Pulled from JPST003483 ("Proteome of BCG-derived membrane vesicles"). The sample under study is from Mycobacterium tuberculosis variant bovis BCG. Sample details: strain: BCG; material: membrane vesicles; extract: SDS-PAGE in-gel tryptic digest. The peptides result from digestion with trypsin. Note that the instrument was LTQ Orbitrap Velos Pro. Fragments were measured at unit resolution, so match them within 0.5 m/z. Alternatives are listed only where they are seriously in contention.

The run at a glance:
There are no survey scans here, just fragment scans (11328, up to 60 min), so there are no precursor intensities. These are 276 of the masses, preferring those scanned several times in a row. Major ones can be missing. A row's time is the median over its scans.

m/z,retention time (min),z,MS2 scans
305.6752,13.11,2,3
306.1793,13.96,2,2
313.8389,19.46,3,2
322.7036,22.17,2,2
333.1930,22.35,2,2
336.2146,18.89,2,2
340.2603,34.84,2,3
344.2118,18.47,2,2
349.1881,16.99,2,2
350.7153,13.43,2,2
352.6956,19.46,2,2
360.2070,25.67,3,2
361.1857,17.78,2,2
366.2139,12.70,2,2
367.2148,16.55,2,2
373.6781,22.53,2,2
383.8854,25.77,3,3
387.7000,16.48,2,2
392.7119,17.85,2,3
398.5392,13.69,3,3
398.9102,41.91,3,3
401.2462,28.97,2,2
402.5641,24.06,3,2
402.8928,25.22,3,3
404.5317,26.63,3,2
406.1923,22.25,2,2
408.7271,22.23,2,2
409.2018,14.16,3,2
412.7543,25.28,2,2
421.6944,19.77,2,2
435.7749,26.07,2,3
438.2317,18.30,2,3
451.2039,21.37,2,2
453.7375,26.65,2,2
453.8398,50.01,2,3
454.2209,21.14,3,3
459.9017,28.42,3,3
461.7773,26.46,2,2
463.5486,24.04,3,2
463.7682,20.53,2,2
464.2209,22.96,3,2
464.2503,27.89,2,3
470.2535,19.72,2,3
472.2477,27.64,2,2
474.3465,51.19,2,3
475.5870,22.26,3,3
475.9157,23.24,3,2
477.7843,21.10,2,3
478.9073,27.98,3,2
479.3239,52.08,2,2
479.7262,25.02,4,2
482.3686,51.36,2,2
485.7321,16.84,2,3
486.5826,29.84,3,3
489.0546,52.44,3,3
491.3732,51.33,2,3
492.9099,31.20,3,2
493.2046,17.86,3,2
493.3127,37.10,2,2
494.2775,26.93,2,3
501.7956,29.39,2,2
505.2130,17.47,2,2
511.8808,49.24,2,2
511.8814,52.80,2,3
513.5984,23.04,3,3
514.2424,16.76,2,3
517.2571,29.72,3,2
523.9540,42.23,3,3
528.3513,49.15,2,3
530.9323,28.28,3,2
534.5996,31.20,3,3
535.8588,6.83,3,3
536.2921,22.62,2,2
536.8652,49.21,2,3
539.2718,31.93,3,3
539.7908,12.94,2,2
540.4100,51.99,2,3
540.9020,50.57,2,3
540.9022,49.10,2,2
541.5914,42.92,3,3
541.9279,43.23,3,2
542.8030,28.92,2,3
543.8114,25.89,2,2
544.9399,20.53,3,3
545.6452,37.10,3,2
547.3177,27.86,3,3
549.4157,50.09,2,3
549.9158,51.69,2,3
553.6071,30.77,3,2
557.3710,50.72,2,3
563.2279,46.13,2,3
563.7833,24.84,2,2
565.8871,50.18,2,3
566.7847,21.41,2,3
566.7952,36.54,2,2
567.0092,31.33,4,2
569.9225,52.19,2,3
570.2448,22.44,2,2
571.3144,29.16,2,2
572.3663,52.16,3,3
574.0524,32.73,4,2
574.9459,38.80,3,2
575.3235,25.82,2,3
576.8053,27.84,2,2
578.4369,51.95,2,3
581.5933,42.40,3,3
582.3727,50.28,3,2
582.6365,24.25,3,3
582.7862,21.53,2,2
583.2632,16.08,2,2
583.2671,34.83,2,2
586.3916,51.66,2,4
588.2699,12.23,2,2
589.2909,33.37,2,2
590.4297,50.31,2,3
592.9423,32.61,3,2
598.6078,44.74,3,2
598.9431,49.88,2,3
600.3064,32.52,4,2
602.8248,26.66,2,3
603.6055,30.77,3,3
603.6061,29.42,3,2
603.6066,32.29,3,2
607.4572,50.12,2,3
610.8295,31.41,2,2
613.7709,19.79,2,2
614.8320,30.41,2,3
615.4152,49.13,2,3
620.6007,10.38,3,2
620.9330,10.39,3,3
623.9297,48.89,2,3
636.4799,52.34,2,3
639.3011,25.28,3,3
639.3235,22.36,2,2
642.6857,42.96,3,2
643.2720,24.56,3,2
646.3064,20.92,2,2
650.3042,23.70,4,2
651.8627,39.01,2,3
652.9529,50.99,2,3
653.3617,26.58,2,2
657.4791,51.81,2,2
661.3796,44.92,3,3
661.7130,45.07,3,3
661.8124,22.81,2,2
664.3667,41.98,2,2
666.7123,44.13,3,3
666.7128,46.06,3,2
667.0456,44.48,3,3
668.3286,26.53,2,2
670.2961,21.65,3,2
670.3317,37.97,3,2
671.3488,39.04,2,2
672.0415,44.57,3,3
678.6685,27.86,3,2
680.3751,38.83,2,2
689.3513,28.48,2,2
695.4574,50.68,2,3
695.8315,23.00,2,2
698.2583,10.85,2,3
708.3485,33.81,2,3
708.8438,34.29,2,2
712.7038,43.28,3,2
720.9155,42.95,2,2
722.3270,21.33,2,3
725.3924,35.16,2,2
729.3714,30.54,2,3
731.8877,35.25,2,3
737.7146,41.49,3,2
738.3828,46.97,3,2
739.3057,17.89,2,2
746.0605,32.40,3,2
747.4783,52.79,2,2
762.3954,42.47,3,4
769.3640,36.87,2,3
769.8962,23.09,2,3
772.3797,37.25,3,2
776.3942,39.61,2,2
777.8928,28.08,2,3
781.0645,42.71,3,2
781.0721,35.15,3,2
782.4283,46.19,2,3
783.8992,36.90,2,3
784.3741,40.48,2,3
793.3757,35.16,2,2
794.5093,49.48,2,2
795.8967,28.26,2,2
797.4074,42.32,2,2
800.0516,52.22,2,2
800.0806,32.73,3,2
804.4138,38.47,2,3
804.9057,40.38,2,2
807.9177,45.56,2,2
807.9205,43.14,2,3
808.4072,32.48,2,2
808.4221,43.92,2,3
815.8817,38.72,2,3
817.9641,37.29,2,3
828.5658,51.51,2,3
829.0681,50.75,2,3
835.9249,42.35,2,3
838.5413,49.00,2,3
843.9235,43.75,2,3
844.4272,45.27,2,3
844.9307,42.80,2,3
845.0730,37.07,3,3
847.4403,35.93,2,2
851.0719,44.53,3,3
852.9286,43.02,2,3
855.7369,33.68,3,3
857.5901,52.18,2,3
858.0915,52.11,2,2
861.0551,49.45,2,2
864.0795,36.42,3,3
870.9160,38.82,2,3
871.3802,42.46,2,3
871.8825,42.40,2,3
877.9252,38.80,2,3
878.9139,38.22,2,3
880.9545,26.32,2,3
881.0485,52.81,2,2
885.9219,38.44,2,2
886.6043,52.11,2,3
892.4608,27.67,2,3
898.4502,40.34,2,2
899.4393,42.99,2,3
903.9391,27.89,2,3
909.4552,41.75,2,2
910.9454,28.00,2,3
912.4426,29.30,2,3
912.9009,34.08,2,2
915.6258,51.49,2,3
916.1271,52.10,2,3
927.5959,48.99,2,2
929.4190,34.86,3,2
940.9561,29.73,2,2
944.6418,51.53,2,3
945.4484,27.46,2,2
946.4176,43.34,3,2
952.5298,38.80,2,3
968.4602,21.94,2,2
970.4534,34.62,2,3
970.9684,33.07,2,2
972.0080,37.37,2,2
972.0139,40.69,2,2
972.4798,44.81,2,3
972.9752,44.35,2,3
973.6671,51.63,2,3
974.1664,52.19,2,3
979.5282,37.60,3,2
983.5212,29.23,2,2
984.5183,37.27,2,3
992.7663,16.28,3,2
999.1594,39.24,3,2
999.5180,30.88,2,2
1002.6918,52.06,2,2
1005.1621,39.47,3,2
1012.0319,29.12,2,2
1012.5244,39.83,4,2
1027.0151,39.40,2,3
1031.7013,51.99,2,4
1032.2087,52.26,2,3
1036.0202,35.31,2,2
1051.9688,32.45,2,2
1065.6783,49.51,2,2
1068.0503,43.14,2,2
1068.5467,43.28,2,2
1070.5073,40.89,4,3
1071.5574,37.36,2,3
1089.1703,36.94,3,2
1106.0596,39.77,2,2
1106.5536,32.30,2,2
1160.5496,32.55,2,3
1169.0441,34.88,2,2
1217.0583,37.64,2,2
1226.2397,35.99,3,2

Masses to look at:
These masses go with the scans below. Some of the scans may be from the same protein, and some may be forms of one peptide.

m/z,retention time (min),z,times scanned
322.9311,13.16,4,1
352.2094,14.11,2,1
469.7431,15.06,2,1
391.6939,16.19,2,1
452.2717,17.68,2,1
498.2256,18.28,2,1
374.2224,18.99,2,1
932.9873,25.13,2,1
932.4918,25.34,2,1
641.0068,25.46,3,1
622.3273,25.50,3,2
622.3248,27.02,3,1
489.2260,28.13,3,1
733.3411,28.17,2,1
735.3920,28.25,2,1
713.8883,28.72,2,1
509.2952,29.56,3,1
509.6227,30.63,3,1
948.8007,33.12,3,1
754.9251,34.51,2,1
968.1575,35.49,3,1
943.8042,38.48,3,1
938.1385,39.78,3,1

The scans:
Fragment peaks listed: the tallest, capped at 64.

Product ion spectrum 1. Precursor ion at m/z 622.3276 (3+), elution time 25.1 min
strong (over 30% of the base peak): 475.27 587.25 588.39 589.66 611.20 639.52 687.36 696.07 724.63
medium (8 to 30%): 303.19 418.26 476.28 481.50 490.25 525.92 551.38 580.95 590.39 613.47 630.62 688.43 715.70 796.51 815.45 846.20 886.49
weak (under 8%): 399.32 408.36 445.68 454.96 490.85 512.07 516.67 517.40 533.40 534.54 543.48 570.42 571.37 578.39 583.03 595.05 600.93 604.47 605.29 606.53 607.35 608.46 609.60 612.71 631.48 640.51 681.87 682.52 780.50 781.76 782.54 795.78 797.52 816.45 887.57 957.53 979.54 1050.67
Annotation: 303.19 y2, 418.26 y3, 475.27 y4, 588.39 y5, 687.36 y6, 815.45 y7, 886.49 y8, 957.53 y9, 543.48 y10^2+, 607.35 y11^2+, 551.38 b5, 780.50 b7, 454.96 b8^2+, 979.54 b9, 490.25 b9^2+, 1050.67 b10, 525.92 b10^2+, 589.66 b11^2+, 639.52 b12^2+, 696.07 b13^2+, 724.63 b14^2+, 846.20 b16^2+, 533.40 b5-H2O, 481.50 b9-H2O^2+, 580.95 b11-H2O^2+, 630.62 b12-H2O^2+, 715.70 b14-H2O^2+, 476.28 y4 M+1, 688.43 y6 M+1, 816.45 y7 M+1, 887.57 y8 M+1
Sequence: THQALTQQAAQVIGN[+0.9840]QR (confidence 90%) or THQALTQQAAQVIGNQ[+0.9840]R (confidence 5%)

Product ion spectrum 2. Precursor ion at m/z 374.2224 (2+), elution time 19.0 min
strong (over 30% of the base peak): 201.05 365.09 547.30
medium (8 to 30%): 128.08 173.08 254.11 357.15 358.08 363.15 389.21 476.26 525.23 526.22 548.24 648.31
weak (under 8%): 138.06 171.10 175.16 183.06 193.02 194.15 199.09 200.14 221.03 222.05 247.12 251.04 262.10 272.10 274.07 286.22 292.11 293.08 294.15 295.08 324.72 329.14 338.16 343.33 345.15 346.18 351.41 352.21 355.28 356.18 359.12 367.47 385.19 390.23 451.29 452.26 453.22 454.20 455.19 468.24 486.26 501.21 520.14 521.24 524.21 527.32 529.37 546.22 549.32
Annotation: 175.16 y1, 262.10 y2, 363.15 y3, 476.26 y4, 547.30 y5, 648.31 y6, 324.72 y6^2+, 201.05 b2, 272.10 b3, 385.19 b4, 183.06 b2-H2O, 254.11 b3-H2O, 173.08 a2, 365.09 parent-H2O^2+, 548.24 y5 M+1
Sequence: VTALTSR (confidence 99%)

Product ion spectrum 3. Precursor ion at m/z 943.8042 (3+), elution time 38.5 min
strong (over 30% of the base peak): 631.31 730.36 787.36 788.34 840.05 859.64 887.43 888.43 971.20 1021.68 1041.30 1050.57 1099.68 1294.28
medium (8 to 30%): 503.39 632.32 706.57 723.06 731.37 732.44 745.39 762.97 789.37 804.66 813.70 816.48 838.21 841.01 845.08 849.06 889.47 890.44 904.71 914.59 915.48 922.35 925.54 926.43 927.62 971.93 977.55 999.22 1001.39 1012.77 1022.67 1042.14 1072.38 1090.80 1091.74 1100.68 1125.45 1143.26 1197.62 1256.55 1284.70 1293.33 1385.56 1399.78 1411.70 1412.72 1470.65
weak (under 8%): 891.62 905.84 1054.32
Annotation: 730.36 y6, 787.36 y7, 888.43 y8, 1001.39 y9, 1099.68 y20^2+, 631.31 b6, 1411.70 b13, 706.57 b13^2+, 762.97 b14^2+, 813.70 b15^2+, 849.06 b16^2+, 914.59 b17^2+, 971.20 b18^2+, 1021.68 b19^2+, 1293.33 b24^2+, 804.66 b15-H2O^2+, 840.05 b16-H2O^2+, 1041.30 b20-H2O^2+, 731.37 y6 M+1, 788.34 y7 M+1, 889.47 y8 M+1, 1412.72 b13 M+1
Sequence: YAPDLAPANEQQILTAMLTGPQNM[+15.9949]PK at M+1 (confidence 90%)

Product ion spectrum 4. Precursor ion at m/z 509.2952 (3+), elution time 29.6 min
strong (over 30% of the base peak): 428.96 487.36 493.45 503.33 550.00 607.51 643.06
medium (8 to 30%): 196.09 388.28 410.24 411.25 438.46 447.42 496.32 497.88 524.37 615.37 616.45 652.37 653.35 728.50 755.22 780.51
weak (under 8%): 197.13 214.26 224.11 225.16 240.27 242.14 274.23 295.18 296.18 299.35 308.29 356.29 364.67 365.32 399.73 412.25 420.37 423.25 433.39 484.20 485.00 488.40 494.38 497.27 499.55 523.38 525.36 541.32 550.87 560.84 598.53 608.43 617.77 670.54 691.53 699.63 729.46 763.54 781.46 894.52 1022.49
Annotation: 274.23 y2, 388.28 y3, 487.36 y4, 615.37 y5, 728.50 y6, 364.67 y6^2+, 428.96 y7^2+, 493.45 y8^2+, 550.00 y9^2+, 607.51 y10^2+, 643.06 y11^2+, 699.63 y12^2+, 242.14 b2, 541.32 b5, 670.54 b6, 224.11 b2-H2O, 295.18 b3-H2O, 296.18 b3-NH3, 410.24 b4-H2O, 411.25 b4-NH3, 523.38 b5-H2O, 524.37 b5-NH3, 652.37 b6-H2O, 780.51 b7-H2O, 447.42 b8-H2O^2+, 214.26 a2, 503.33 parent-H2O^3+, 412.25 b4-NH3 M+1, 488.40 y4 M+1, 525.36 b5-NH3 M+1, 616.45 y5 M+1, 729.46 y6 M+1
Sequence: QLADIEKLQVNVR (confidence 99%)

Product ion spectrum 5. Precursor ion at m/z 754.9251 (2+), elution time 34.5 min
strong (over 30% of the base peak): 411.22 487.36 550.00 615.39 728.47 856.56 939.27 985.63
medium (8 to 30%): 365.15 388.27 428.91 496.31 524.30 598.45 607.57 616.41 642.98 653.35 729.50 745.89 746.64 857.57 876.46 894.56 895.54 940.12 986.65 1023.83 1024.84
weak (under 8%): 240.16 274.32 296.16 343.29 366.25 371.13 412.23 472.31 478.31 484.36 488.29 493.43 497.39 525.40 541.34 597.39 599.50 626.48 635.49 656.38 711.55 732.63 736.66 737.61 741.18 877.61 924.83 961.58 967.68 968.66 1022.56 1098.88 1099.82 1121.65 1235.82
Compared with scan 4, the neutral mass is about 17.03 Da lighter. Shared peaks include that scan's y4, y5, y6, y7^2+, y8^2+, y9^2+, y10^2+ and y11^2+. Moved by the same mass: that scan's b5 to 524.30, b6 to 653.35.
Annotation: 274.32 y2, 388.27 y3, 487.36 y4, 615.39 y5, 728.47 y6, 856.56 y7, 428.91 y7^2+, 985.63 y8, 493.43 y8^2+, 550.00 y9^2+, 607.57 y10^2+, 642.98 y11^2+, 296.16 b3, 411.22 b4, 524.30 b5, 653.35 b6, 894.56 b8, 1022.56 b9, 1121.65 b10, 1235.82 b11, 597.39 y5-H2O, 967.68 y8-H2O, 968.66 y8-NH3, 876.46 b8-H2O, 496.31 a5, 598.45 y5-NH3 or y10-H2O^2+, 745.89 parent-H2O^2+, 412.23 b4 M+1, 488.29 y4 M+1, 525.40 b5 M+1, 616.41 y5 M+1, 729.50 y6 M+1, 857.57 y7 M+1, 895.54 b8 M+1, 986.65 y8 M+1
Sequence: [-17.0265]-QLADIEKLQVNVR (confidence 99%)

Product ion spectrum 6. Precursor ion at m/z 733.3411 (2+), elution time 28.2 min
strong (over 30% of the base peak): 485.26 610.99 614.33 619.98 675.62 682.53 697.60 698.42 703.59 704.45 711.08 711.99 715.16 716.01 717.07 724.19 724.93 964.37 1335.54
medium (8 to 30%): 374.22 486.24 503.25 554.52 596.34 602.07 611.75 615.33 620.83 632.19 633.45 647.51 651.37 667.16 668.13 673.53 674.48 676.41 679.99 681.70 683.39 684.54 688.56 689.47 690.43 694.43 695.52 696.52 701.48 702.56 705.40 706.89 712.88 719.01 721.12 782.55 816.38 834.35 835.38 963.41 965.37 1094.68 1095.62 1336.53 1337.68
Annotation: -
Sequence: none found

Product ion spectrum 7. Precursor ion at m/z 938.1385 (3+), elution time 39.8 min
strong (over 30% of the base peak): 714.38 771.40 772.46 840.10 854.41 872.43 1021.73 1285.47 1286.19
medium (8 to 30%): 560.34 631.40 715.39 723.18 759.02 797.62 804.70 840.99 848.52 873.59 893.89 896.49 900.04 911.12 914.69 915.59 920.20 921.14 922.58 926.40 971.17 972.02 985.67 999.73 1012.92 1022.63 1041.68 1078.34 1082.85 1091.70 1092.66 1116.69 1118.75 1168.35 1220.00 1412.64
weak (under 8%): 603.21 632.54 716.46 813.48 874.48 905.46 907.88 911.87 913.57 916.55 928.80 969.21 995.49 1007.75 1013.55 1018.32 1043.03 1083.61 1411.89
Annotation: 714.38 y6, 771.40 y7, 872.43 y8, 985.67 y9, 1116.69 y10, 1007.75 y18^2+, 1043.03 y19^2+, 1091.70 y20^2+, 560.34 b5, 631.40 b6, 913.57 b9, 1411.89 b13, 914.69 b17^2+, 971.17 b18^2+, 1021.73 b19^2+, 1220.00 b23^2+, 1285.47 b24^2+, 854.41 y8-H2O, 896.49 b9-NH3, 804.70 b15-H2O^2+, 840.10 b16-H2O^2+, 905.46 b17-H2O^2+, 632.54 b6 M+1, 715.39 y6 M+1, 772.46 y7 M+1, 873.59 y8 M+1
Sequence: YAPDLAPANEQQILTAMLTGPQNMPK (confidence 90%)

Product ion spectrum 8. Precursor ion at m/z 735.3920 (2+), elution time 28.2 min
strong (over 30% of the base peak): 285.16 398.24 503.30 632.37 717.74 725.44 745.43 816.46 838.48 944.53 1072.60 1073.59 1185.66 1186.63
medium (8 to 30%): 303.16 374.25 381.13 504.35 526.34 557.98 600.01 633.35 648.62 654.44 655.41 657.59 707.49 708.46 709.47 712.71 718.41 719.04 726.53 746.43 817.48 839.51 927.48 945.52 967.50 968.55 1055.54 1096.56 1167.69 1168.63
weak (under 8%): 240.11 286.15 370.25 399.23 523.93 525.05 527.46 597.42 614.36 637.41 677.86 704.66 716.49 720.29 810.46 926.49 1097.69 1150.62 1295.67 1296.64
Annotation: 303.16 y2, 374.25 y3, 503.30 y4, 632.37 y5, 745.43 y6, 816.46 y7, 944.53 y8, 1072.60 y9, 1185.66 y10, 657.59 y11^2+, 285.16 b2, 398.24 b3, 526.34 b4, 654.44 b5, 725.44 b6, 838.48 b7, 967.50 b8, 1096.56 b9, 1167.69 b10, 614.36 y5-H2O, 926.49 y8-H2O, 927.48 y8-NH3, 1055.54 y9-NH3, 1168.63 y10-NH3, 381.13 b3-NH3, 637.41 b5-NH3, 707.49 b6-H2O, 708.46 b6-NH3, 1150.62 b10-NH3, 370.25 a3, 810.46 a7, 399.23 b3 M+1, 504.35 y4 M+1, 527.46 b4 M+1, 633.35 y5 M+1, 655.41 b5 M+1, 746.43 y6 M+1, 817.48 y7 M+1, 839.51 b7 M+1, 945.52 y8 M+1, 968.55 b8 M+1, 1073.59 y9 M+1, 1097.69 b9 M+1, 1186.63 y10 M+1
Sequence: [+57.0215]-VQIQQAIEEAQR (confidence 85%) or none of these (confidence 15%)

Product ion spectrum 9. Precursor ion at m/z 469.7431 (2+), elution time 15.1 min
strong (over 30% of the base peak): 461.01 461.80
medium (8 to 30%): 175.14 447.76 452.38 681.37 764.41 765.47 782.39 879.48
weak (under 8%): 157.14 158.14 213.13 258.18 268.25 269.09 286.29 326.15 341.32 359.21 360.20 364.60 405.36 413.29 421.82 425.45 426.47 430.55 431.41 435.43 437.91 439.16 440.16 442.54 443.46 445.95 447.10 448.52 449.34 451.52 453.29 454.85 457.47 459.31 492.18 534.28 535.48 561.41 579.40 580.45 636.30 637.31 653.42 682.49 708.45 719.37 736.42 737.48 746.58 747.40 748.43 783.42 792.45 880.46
Annotation: 175.14 y1, 360.20 y3, 534.28 y5, 681.37 y6, 341.32 y6^2+, 782.39 y7, 405.36 b3, 492.18 b4, 579.40 b5, 636.30 b6, 764.41 b7, 157.14 y1-H2O, 747.40 b7-NH3, 736.42 a7, 461.01 parent-H2O^2+, 580.45 b5 M+1, 637.31 b6 M+1, 682.49 y6 M+1, 765.47 b7 M+1, 783.42 y7 M+1
Sequence: RTFSSGQR (confidence 99%)

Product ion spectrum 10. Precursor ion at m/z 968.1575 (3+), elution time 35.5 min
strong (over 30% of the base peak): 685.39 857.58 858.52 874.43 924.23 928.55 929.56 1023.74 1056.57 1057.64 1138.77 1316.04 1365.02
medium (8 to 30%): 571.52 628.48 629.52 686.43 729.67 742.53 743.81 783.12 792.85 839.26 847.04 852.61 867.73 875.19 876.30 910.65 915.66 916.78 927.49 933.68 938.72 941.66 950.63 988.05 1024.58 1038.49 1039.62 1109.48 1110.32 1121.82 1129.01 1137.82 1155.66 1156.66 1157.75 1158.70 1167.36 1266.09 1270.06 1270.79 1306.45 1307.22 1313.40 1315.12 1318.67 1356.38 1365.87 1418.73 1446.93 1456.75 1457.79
Annotation: 571.52 y5, 628.48 y6, 685.39 y7, 742.53 y8, 857.58 y9, 928.55 y10, 1056.57 y11, 1155.66 y12, 1318.67 y13, 1456.75 b13, 792.85 b15^2+, 874.43 b16^2+, 924.23 b17^2+, 988.05 b18^2+, 1023.74 b19^2+, 1315.12 b26^2+, 1365.02 b27^2+, 686.43 y7 M+1, 858.52 y9 M+1, 929.56 y10 M+1, 1057.64 y11 M+1, 1156.66 y12 M+1, 1457.79 b13 M+1
Sequence: KDPIFDEAQIDAIGAYVQAN[+0.9840]GGGPTVVR (confidence 98%)

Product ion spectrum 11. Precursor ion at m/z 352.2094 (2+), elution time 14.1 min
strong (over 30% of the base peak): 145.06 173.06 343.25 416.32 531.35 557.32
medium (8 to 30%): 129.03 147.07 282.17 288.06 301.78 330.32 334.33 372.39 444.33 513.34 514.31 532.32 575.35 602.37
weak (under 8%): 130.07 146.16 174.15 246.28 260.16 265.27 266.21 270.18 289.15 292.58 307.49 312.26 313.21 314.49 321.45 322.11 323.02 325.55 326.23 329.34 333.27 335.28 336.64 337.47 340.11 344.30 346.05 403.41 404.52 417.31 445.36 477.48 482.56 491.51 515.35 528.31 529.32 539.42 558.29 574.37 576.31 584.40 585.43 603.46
Annotation: 444.33 y4, 531.35 y5, 602.37 y6, 301.78 y6^2+, 173.06 b2, 260.16 b3, 416.32 b5, 529.32 b6, 270.18 y2-H2O, 513.34 y5-H2O, 584.40 y6-H2O, 145.06 a2, 343.25 parent-H2O^2+, 417.31 b5 M+1, 445.36 y4 M+1, 532.32 y5 M+1, 603.46 y6 M+1
Sequence: TASVGLR (confidence 60%) or none of these (confidence 40%)

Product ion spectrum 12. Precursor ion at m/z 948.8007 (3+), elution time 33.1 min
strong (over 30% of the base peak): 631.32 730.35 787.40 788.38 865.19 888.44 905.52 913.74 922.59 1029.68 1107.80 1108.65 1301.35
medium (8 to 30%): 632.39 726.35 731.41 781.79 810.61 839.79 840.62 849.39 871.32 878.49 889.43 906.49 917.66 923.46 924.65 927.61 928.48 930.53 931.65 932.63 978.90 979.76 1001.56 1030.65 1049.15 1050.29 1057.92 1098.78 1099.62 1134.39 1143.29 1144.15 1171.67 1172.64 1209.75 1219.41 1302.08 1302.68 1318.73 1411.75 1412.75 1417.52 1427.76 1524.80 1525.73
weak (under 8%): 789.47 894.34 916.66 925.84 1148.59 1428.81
Against scan 7, the neutral mass is about 31.99 Da heavier. Shared peaks include scan 7's b6 and b13. Shifted by that mass, divided by the ion's charge: that scan's b24^2+ to 1301.35, y10 to 1148.59, y20^2+ to 1107.80.
Annotation: 730.35 y6, 787.40 y7, 888.44 y8, 1001.56 y9, 1148.59 y10, 1107.80 y20^2+, 1143.29 y21^2+, 631.32 b6, 1411.75 b13, 1524.80 b14, 849.39 b16^2+, 922.59 b17^2+, 1029.68 b19^2+, 1301.35 b24^2+, 1302.68 y12-H2O, 913.74 b17-H2O^2+, 1049.15 b20-H2O^2+, 632.39 b6 M+1, 731.41 y6 M+1, 788.38 y7 M+1, 889.43 y8 M+1, 1412.75 b13 M+1, 1525.73 b14 M+1
Sequence: YAPDLAPANEQQILTAM[+15.9949]LTGPQNM[+15.9949]PK (confidence 90%)

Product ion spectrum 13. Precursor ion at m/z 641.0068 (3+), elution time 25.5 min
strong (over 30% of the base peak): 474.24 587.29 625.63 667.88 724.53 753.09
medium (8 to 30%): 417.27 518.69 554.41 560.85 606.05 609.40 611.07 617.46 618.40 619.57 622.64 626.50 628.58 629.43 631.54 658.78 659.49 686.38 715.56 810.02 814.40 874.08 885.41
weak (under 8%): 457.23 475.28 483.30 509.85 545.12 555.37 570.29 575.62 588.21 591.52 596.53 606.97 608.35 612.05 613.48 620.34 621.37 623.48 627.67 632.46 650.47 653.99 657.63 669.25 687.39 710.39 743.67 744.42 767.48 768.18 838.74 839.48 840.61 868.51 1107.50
Annotation: 417.27 y3, 474.24 y4, 587.29 y5, 686.38 y6, 814.40 y7, 885.41 y8, 608.35 b5, 483.30 b8^2+, 518.69 b9^2+, 1107.50 b10, 554.41 b10^2+, 618.40 b11^2+, 667.88 b12^2+, 724.53 b13^2+, 753.09 b14^2+, 810.02 b15^2+, 874.08 b16^2+, 457.23 y4-NH3, 570.29 y5-NH3, 609.40 b11-H2O^2+, 658.78 b12-H2O^2+, 715.56 b13-H2O^2+, 475.28 y4 M+1, 588.21 y5 M+1, 687.39 y6 M+1
Sequence: TH[+57.0215]QALTQQAAQVIGNQR (confidence 35%) or [+57.0215]-THQALTQQAAQVIGNQR (confidence 35%) or none of these (confidence 30%)

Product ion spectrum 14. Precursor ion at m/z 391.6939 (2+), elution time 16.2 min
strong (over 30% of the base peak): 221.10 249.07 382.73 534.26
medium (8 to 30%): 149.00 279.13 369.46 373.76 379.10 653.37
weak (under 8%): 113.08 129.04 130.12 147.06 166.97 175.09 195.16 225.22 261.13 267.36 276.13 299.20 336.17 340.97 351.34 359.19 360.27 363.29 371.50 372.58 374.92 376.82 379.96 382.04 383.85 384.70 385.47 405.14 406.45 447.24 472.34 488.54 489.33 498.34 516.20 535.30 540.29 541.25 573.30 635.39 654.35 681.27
Relative to scan 9, this peptide measures about 156.10 Da lighter. Shared peaks include that scan's y3 and y5. Moved by the same mass: scan 9's b3 to 249.07 (b2 here), b4 to 336.17 (b3 here).
Annotation: 360.27 y3, 447.24 y4, 534.26 y5, 249.07 b2, 336.17 b3, 516.20 y5-H2O, 221.10 a2, 382.73 parent-H2O^2+, 535.30 y5 M+1
Sequence: TFSSGQR (confidence 95%)

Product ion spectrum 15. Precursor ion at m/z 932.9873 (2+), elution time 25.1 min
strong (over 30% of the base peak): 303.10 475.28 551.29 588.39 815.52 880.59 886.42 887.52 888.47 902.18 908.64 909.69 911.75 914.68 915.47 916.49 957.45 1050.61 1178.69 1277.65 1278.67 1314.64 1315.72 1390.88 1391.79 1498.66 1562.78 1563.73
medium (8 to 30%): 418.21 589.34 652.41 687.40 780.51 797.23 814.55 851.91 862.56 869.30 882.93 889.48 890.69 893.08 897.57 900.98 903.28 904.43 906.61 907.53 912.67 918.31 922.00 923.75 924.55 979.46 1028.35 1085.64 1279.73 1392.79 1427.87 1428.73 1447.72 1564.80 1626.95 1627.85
Same neutral mass as scan 1, at another charge and at about the same time. Recurring here: scan 1's y2, y3, y4, y5, y6, y7, y8 and y9.
Annotation: 303.10 y2, 418.21 y3, 475.28 y4, 588.39 y5, 687.40 y6, 815.52 y7, 886.42 y8, 957.45 y9, 1085.64 y10, 1314.64 y12, 1427.87 y13, 1498.66 y14, 1626.95 y15, 551.29 b5, 652.41 b6, 780.51 b7, 908.64 b8, 979.46 b9, 1050.61 b10, 1178.69 b11, 1277.65 b12, 1390.88 b13, 1447.72 b14, 1562.78 b15, 589.34 y5 M+1, 909.69 b8 M+1, 1278.67 b12 M+1, 1315.72 y12 M+1, 1391.79 b13 M+1, 1428.73 y13 M+1, 1563.73 b15 M+1, 1627.85 y15 M+1
Sequence: THQALTQQAAQVIGN[+0.9840]QR (confidence 98%)

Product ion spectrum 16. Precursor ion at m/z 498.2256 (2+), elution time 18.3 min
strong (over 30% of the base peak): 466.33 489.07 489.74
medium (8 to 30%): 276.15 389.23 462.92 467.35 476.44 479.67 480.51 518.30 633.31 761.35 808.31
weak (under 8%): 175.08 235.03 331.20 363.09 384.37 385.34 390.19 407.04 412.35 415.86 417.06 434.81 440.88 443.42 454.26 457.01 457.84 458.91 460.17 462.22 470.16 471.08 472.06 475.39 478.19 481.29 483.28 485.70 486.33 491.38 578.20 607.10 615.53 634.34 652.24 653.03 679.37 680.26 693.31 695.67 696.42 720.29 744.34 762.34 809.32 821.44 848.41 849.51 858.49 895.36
Annotation: 175.08 y1, 276.15 y2, 389.23 y3, 518.30 y4, 633.31 y5, 761.35 y6, 848.41 y7, 235.03 b2, 363.09 b3, 478.19 b4, 607.10 b5, 720.29 b6, 821.44 b7, 744.34 y6-NH3, 460.17 b4-H2O, 489.07 parent-H2O^2+, 390.19 y3 M+1, 634.34 y5 M+1, 762.34 y6 M+1, 849.51 y7 M+1
Sequence: M[+15.9949]SQDELTR (confidence 99%)

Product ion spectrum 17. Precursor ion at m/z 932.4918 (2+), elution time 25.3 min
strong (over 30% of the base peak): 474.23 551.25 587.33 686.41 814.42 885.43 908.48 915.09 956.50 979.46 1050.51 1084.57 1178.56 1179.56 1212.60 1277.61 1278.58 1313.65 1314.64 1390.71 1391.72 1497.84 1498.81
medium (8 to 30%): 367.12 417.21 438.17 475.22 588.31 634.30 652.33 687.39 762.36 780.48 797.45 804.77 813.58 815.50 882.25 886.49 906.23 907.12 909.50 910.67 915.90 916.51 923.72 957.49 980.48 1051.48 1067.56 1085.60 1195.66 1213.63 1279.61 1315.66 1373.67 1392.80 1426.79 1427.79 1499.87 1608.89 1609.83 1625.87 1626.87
Relative to scan 15, this peptide measures about 0.99 Da lighter. Shared peaks include scan 15's b6, b7, b8, b9, b10, b11, b12 and b13.
Annotation: 417.21 y3, 474.23 y4, 587.33 y5, 686.41 y6, 814.42 y7, 885.43 y8, 956.50 y9, 1084.57 y10, 1212.60 y11, 1313.65 y12, 1426.79 y13, 1497.84 y14, 1625.87 y15, 813.58 y15^2+, 367.12 b3, 438.17 b4, 551.25 b5, 652.33 b6, 780.48 b7, 908.48 b8, 979.46 b9, 1050.51 b10, 1178.56 b11, 1277.61 b12, 1390.71 b13, 797.45 y7-NH3, 1067.56 y10-NH3, 1195.66 y11-NH3, 1608.89 y15-NH3, 634.30 b6-H2O, 762.36 b7-H2O, 1373.67 b13-NH3, 923.72 parent-H2O^2+, 475.22 y4 M+1, 588.31 y5 M+1, 687.39 y6 M+1, 815.50 y7 M+1, 886.49 y8 M+1, 909.50 b8 M+1, 957.49 y9 M+1, 980.48 b9 M+1, 1051.48 b10 M+1, 1085.60 y10 M+1, 1179.56 b11 M+1, 1213.63 y11 M+1, 1278.58 b12 M+1, 1314.64 y12 M+1, 1391.72 b13 M+1, 1427.79 y13 M+1, 1498.81 y14 M+1, 1609.83 y15-NH3 M+1, 1626.87 y15 M+1
Sequence: THQALTQQAAQVIGNQR (confidence 99%)

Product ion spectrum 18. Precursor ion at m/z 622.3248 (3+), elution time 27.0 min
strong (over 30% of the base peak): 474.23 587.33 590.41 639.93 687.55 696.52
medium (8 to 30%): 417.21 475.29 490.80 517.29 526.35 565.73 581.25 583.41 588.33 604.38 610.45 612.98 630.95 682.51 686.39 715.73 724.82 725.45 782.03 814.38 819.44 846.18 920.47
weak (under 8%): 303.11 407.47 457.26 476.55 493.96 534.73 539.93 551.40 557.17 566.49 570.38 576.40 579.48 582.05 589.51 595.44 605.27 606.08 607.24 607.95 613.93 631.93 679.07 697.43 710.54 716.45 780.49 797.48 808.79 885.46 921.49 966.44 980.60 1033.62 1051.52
Same neutral mass as scan 15, at another charge, but 2 min later. A modification may sit on another residue here, which would move the fragments between the two sites. Shared peaks include that scan's b5, b7 and y2.
Annotation: 303.11 y2, 417.21 y3, 474.23 y4, 587.33 y5, 686.39 y6, 885.46 y8, 551.40 b5, 780.49 b7, 980.60 b9, 490.80 b9^2+, 1051.52 b10, 526.35 b10^2+, 590.41 b11^2+, 639.93 b12^2+, 696.52 b13^2+, 724.82 b14^2+, 782.03 b15^2+, 846.18 b16^2+, 517.29 b10-H2O^2+, 581.25 b11-H2O^2+, 630.95 b12-H2O^2+, 687.55 b13-H2O^2+, 814.38 y7 or y15^2+, 475.29 y4 M+1, 588.33 y5 M+1
Sequence: THQALTQQ[+0.9840]AAQVIGNQR (confidence 80%) or THQALTQ[+0.9840]QAAQVIGNQR (confidence 15%)

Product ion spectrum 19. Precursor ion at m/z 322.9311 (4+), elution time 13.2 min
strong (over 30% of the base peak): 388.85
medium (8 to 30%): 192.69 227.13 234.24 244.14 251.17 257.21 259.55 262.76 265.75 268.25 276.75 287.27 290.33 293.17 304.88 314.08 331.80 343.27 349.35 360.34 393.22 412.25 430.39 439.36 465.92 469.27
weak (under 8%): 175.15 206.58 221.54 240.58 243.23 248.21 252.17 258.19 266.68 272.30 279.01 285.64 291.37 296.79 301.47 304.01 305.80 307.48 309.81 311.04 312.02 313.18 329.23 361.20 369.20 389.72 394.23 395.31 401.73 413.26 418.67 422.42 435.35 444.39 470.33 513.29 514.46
Annotation: 175.15 y1, 272.30 y2, 369.20 y3, 360.34 y6^2+, 388.85 y7^2+, 439.36 y8^2+, 244.14 b2, 412.25 b4, 513.29 b5, 257.21 b5^2+, 314.08 b7^2+, 227.13 b2-NH3, 413.26 b4 M+1
Sequence: SRPATGGHRPPR (confidence 99%)

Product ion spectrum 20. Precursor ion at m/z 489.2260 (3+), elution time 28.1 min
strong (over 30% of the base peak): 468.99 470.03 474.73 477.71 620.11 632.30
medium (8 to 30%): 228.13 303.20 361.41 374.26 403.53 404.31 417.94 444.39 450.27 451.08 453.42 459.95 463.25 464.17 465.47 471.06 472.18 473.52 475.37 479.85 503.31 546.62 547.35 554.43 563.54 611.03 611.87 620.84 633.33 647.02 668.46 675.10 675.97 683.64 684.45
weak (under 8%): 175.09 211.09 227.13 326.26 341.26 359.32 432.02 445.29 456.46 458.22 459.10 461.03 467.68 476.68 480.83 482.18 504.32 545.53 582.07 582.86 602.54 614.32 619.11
Compared with scan 8, the neutral mass is about 4.11 Da lighter. Shared peaks include scan 8's y2, y3 and y4.
Annotation: 175.09 y1, 303.20 y2, 374.26 y3, 503.31 y4, 563.54 y9^2+, 620.11 y10^2+, 228.13 b2, 341.26 b3, 668.46 b6, 482.18 b8^2+, 211.09 b2-NH3, 504.32 y4 M+1
Sequence: VQIQQAIEEAQR with an iron(III) ion in place of three protons (+52.911 Da); the site is not settled (confidence 90%)

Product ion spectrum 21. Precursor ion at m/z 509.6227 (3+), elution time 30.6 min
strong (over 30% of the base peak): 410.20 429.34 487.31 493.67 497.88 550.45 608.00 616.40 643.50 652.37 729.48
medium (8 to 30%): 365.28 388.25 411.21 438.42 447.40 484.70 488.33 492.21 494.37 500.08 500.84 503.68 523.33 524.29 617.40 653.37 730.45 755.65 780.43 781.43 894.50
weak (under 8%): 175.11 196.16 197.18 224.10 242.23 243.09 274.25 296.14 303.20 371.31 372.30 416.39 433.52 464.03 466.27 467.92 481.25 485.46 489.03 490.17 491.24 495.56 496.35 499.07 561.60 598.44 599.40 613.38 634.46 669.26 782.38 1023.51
Relative to scan 4, the neutral mass is about 0.98 Da heavier. Recurring here: that scan's y2, y3, y4, y7^2+, y8^2+, y9^2+, y10^2+ and y11^2+.
Annotation: 175.11 y1, 274.25 y2, 388.25 y3, 487.31 y4, 616.40 y5, 729.48 y6, 365.28 y6^2+, 429.34 y7^2+, 493.67 y8^2+, 550.45 y9^2+, 608.00 y10^2+, 643.50 y11^2+, 242.23 b2, 371.31 y3-NH3, 598.44 y5-H2O, 224.10 b2-H2O, 296.14 b3-NH3, 410.20 b4-H2O, 523.33 b5-H2O, 652.37 b6-H2O, 780.43 b7-H2O, 894.50 b8-NH3, 447.40 b8-H2O^2+, 503.68 parent-H2O^3+, 488.33 y4 M+1, 617.40 y5 M+1, 653.37 b6-H2O M+1, 730.45 y6 M+1
Sequence: QLADIEKLQ[+0.9840]VNVR (confidence 95%)

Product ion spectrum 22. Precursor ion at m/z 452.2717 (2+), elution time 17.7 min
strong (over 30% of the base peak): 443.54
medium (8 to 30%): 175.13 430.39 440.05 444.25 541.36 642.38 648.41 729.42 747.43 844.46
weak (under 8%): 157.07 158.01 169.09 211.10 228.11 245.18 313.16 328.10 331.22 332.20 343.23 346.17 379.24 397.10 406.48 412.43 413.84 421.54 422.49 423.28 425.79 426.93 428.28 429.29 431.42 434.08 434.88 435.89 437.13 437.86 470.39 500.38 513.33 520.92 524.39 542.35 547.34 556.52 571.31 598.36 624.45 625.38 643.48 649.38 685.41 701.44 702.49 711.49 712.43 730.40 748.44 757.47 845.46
Against scan 2, the neutral mass is about 156.10 Da heavier. Recurring here: scan 2's y1, y5 and y6. Moved by the same mass: scan 2's b3 to 428.28 (b4 here), b4 to 541.36 (b5 here).
Annotation: 175.13 y1, 547.34 y5, 648.41 y6, 747.43 y7, 428.28 b4, 541.36 b5, 642.38 b6, 729.42 b7, 157.07 y1-H2O, 245.18 y2-NH3, 346.17 y3-NH3, 524.39 b5-NH3, 624.45 b6-H2O, 711.49 b7-H2O, 513.33 a5, 701.44 a7, 443.54 parent-H2O^2+, 444.25 parent-NH3^2+, 542.35 b5 M+1, 643.48 b6 M+1, 649.38 y6 M+1, 748.44 y7 M+1
Sequence: RVTALTSR (confidence 99%)

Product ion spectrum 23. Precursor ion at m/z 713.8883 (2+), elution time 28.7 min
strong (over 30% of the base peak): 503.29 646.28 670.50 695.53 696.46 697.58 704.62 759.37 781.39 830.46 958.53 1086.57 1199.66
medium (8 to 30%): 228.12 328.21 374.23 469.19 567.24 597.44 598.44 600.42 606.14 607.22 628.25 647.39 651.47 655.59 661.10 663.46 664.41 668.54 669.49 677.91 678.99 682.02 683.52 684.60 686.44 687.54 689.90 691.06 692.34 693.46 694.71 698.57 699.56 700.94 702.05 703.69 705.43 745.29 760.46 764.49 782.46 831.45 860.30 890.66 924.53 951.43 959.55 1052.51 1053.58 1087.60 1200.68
Compared with scan 8, this peptide measures about 43.01 Da lighter. Recurring here: that scan's y3 and y4. Shifted by that mass: that scan's b8 to 924.53, b9 to 1053.58.
Annotation: 374.23 y3, 503.29 y4, 646.28 y5, 759.37 y6, 830.46 y7, 958.53 y8, 1086.57 y9, 1199.66 y10, 600.42 y10^2+, 664.41 y11^2+, 228.12 b2, 469.19 b4, 597.44 b5, 781.39 b7, 924.53 b8, 1053.58 b9, 764.49 b7-NH3, 704.62 parent-H2O^2+, 647.39 y5 M+1, 760.46 y6 M+1, 782.46 b7 M+1, 831.45 y7 M+1, 959.55 y8 M+1, 1087.60 y9 M+1, 1200.68 y10 M+1
Sequence: VQIQQAIE[+14.0157]EAQR (confidence 90%)

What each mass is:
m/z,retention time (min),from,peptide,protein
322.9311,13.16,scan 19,SRPATGGHRPPR,pknA
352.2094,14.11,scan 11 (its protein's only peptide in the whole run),TASVGLR (uncertain),"Uncharacterized protein (A0A654U3R2), if the peptide is right (rests on one peptide)"
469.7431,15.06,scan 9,RTFSSGQR,pknA
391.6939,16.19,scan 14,TFSSGQR,pknA
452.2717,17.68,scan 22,RVTALTSR,Soluble secreted antigen MPT53 (A0A045KH08)
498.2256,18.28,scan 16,M[+15.9949]SQDELTR,Soluble secreted antigen MPT53 (A0A045KH08)
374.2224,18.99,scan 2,VTALTSR,Soluble secreted antigen MPT53 (A0A045KH08)
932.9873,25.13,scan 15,THQALTQQAAQVIGN[+0.9840]QR,pspA
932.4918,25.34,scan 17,THQALTQQAAQVIGNQR,pspA
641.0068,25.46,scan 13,TH[+57.0215]QALTQQAAQVIGNQR (only a guess),"pspA, if the peptide is right"
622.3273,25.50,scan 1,THQALTQQAAQVIGN[+0.9840]QR (site uncertain),pspA
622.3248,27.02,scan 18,THQALTQQ[+0.9840]AAQVIGNQR (site uncertain),pspA
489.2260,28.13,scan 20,VQIQQAIEEAQR with an iron(III) ion in place of three protons (+52.911 Da); the site is not settled,pspA
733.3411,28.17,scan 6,unassigned,-
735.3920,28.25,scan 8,[+57.0215]-VQIQQAIEEAQR,pspA
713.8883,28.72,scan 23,VQIQQAIE[+14.0157]EAQR,pspA
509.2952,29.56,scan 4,QLADIEKLQVNVR,pspA
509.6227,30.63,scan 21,QLADIEKLQ[+0.9840]VNVR,pspA
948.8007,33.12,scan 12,YAPDLAPANEQQILTAM[+15.9949]LTGPQNM[+15.9949]PK,qcrC
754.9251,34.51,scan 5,[-17.0265]-QLADIEKLQVNVR,pspA
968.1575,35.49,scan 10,KDPIFDEAQIDAIGAYVQAN[+0.9840]GGGPTVVR,qcrC
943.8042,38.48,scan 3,YAPDLAPANEQQILTAMLTGPQNM[+15.9949]PK at M+1,qcrC
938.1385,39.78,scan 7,YAPDLAPANEQQILTAMLTGPQNMPK,qcrC

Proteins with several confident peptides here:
- Scans 1, 4, 5, 8, 15, 17, 18, 20, 21 and 23: 3 peptides of PspA protein (pspA, P9WHP5). These scans cover residues 28-56 and 65-77 of its 270 residues. Scan 13 may belong here too.
- Scans 2, 16 and 22: 3 peptides of Soluble secreted antigen MPT53 (A4S10_01758, A0A045KH08). These scans cover residues 167-182 of its 182 residues.
- Scans 3, 7, 10 and 12: 2 peptides of Cytochrome bc1 complex cytochrome c subunit (qcrC, P9WP35). These scans cover residues 120-147 and 192-217 of its 280 residues.
- Scans 9, 14 and 19: 3 peptides of Serine/threonine-protein kinase PknA (pknA, P9WI83). These scans cover residues 319-338 of its 431 residues.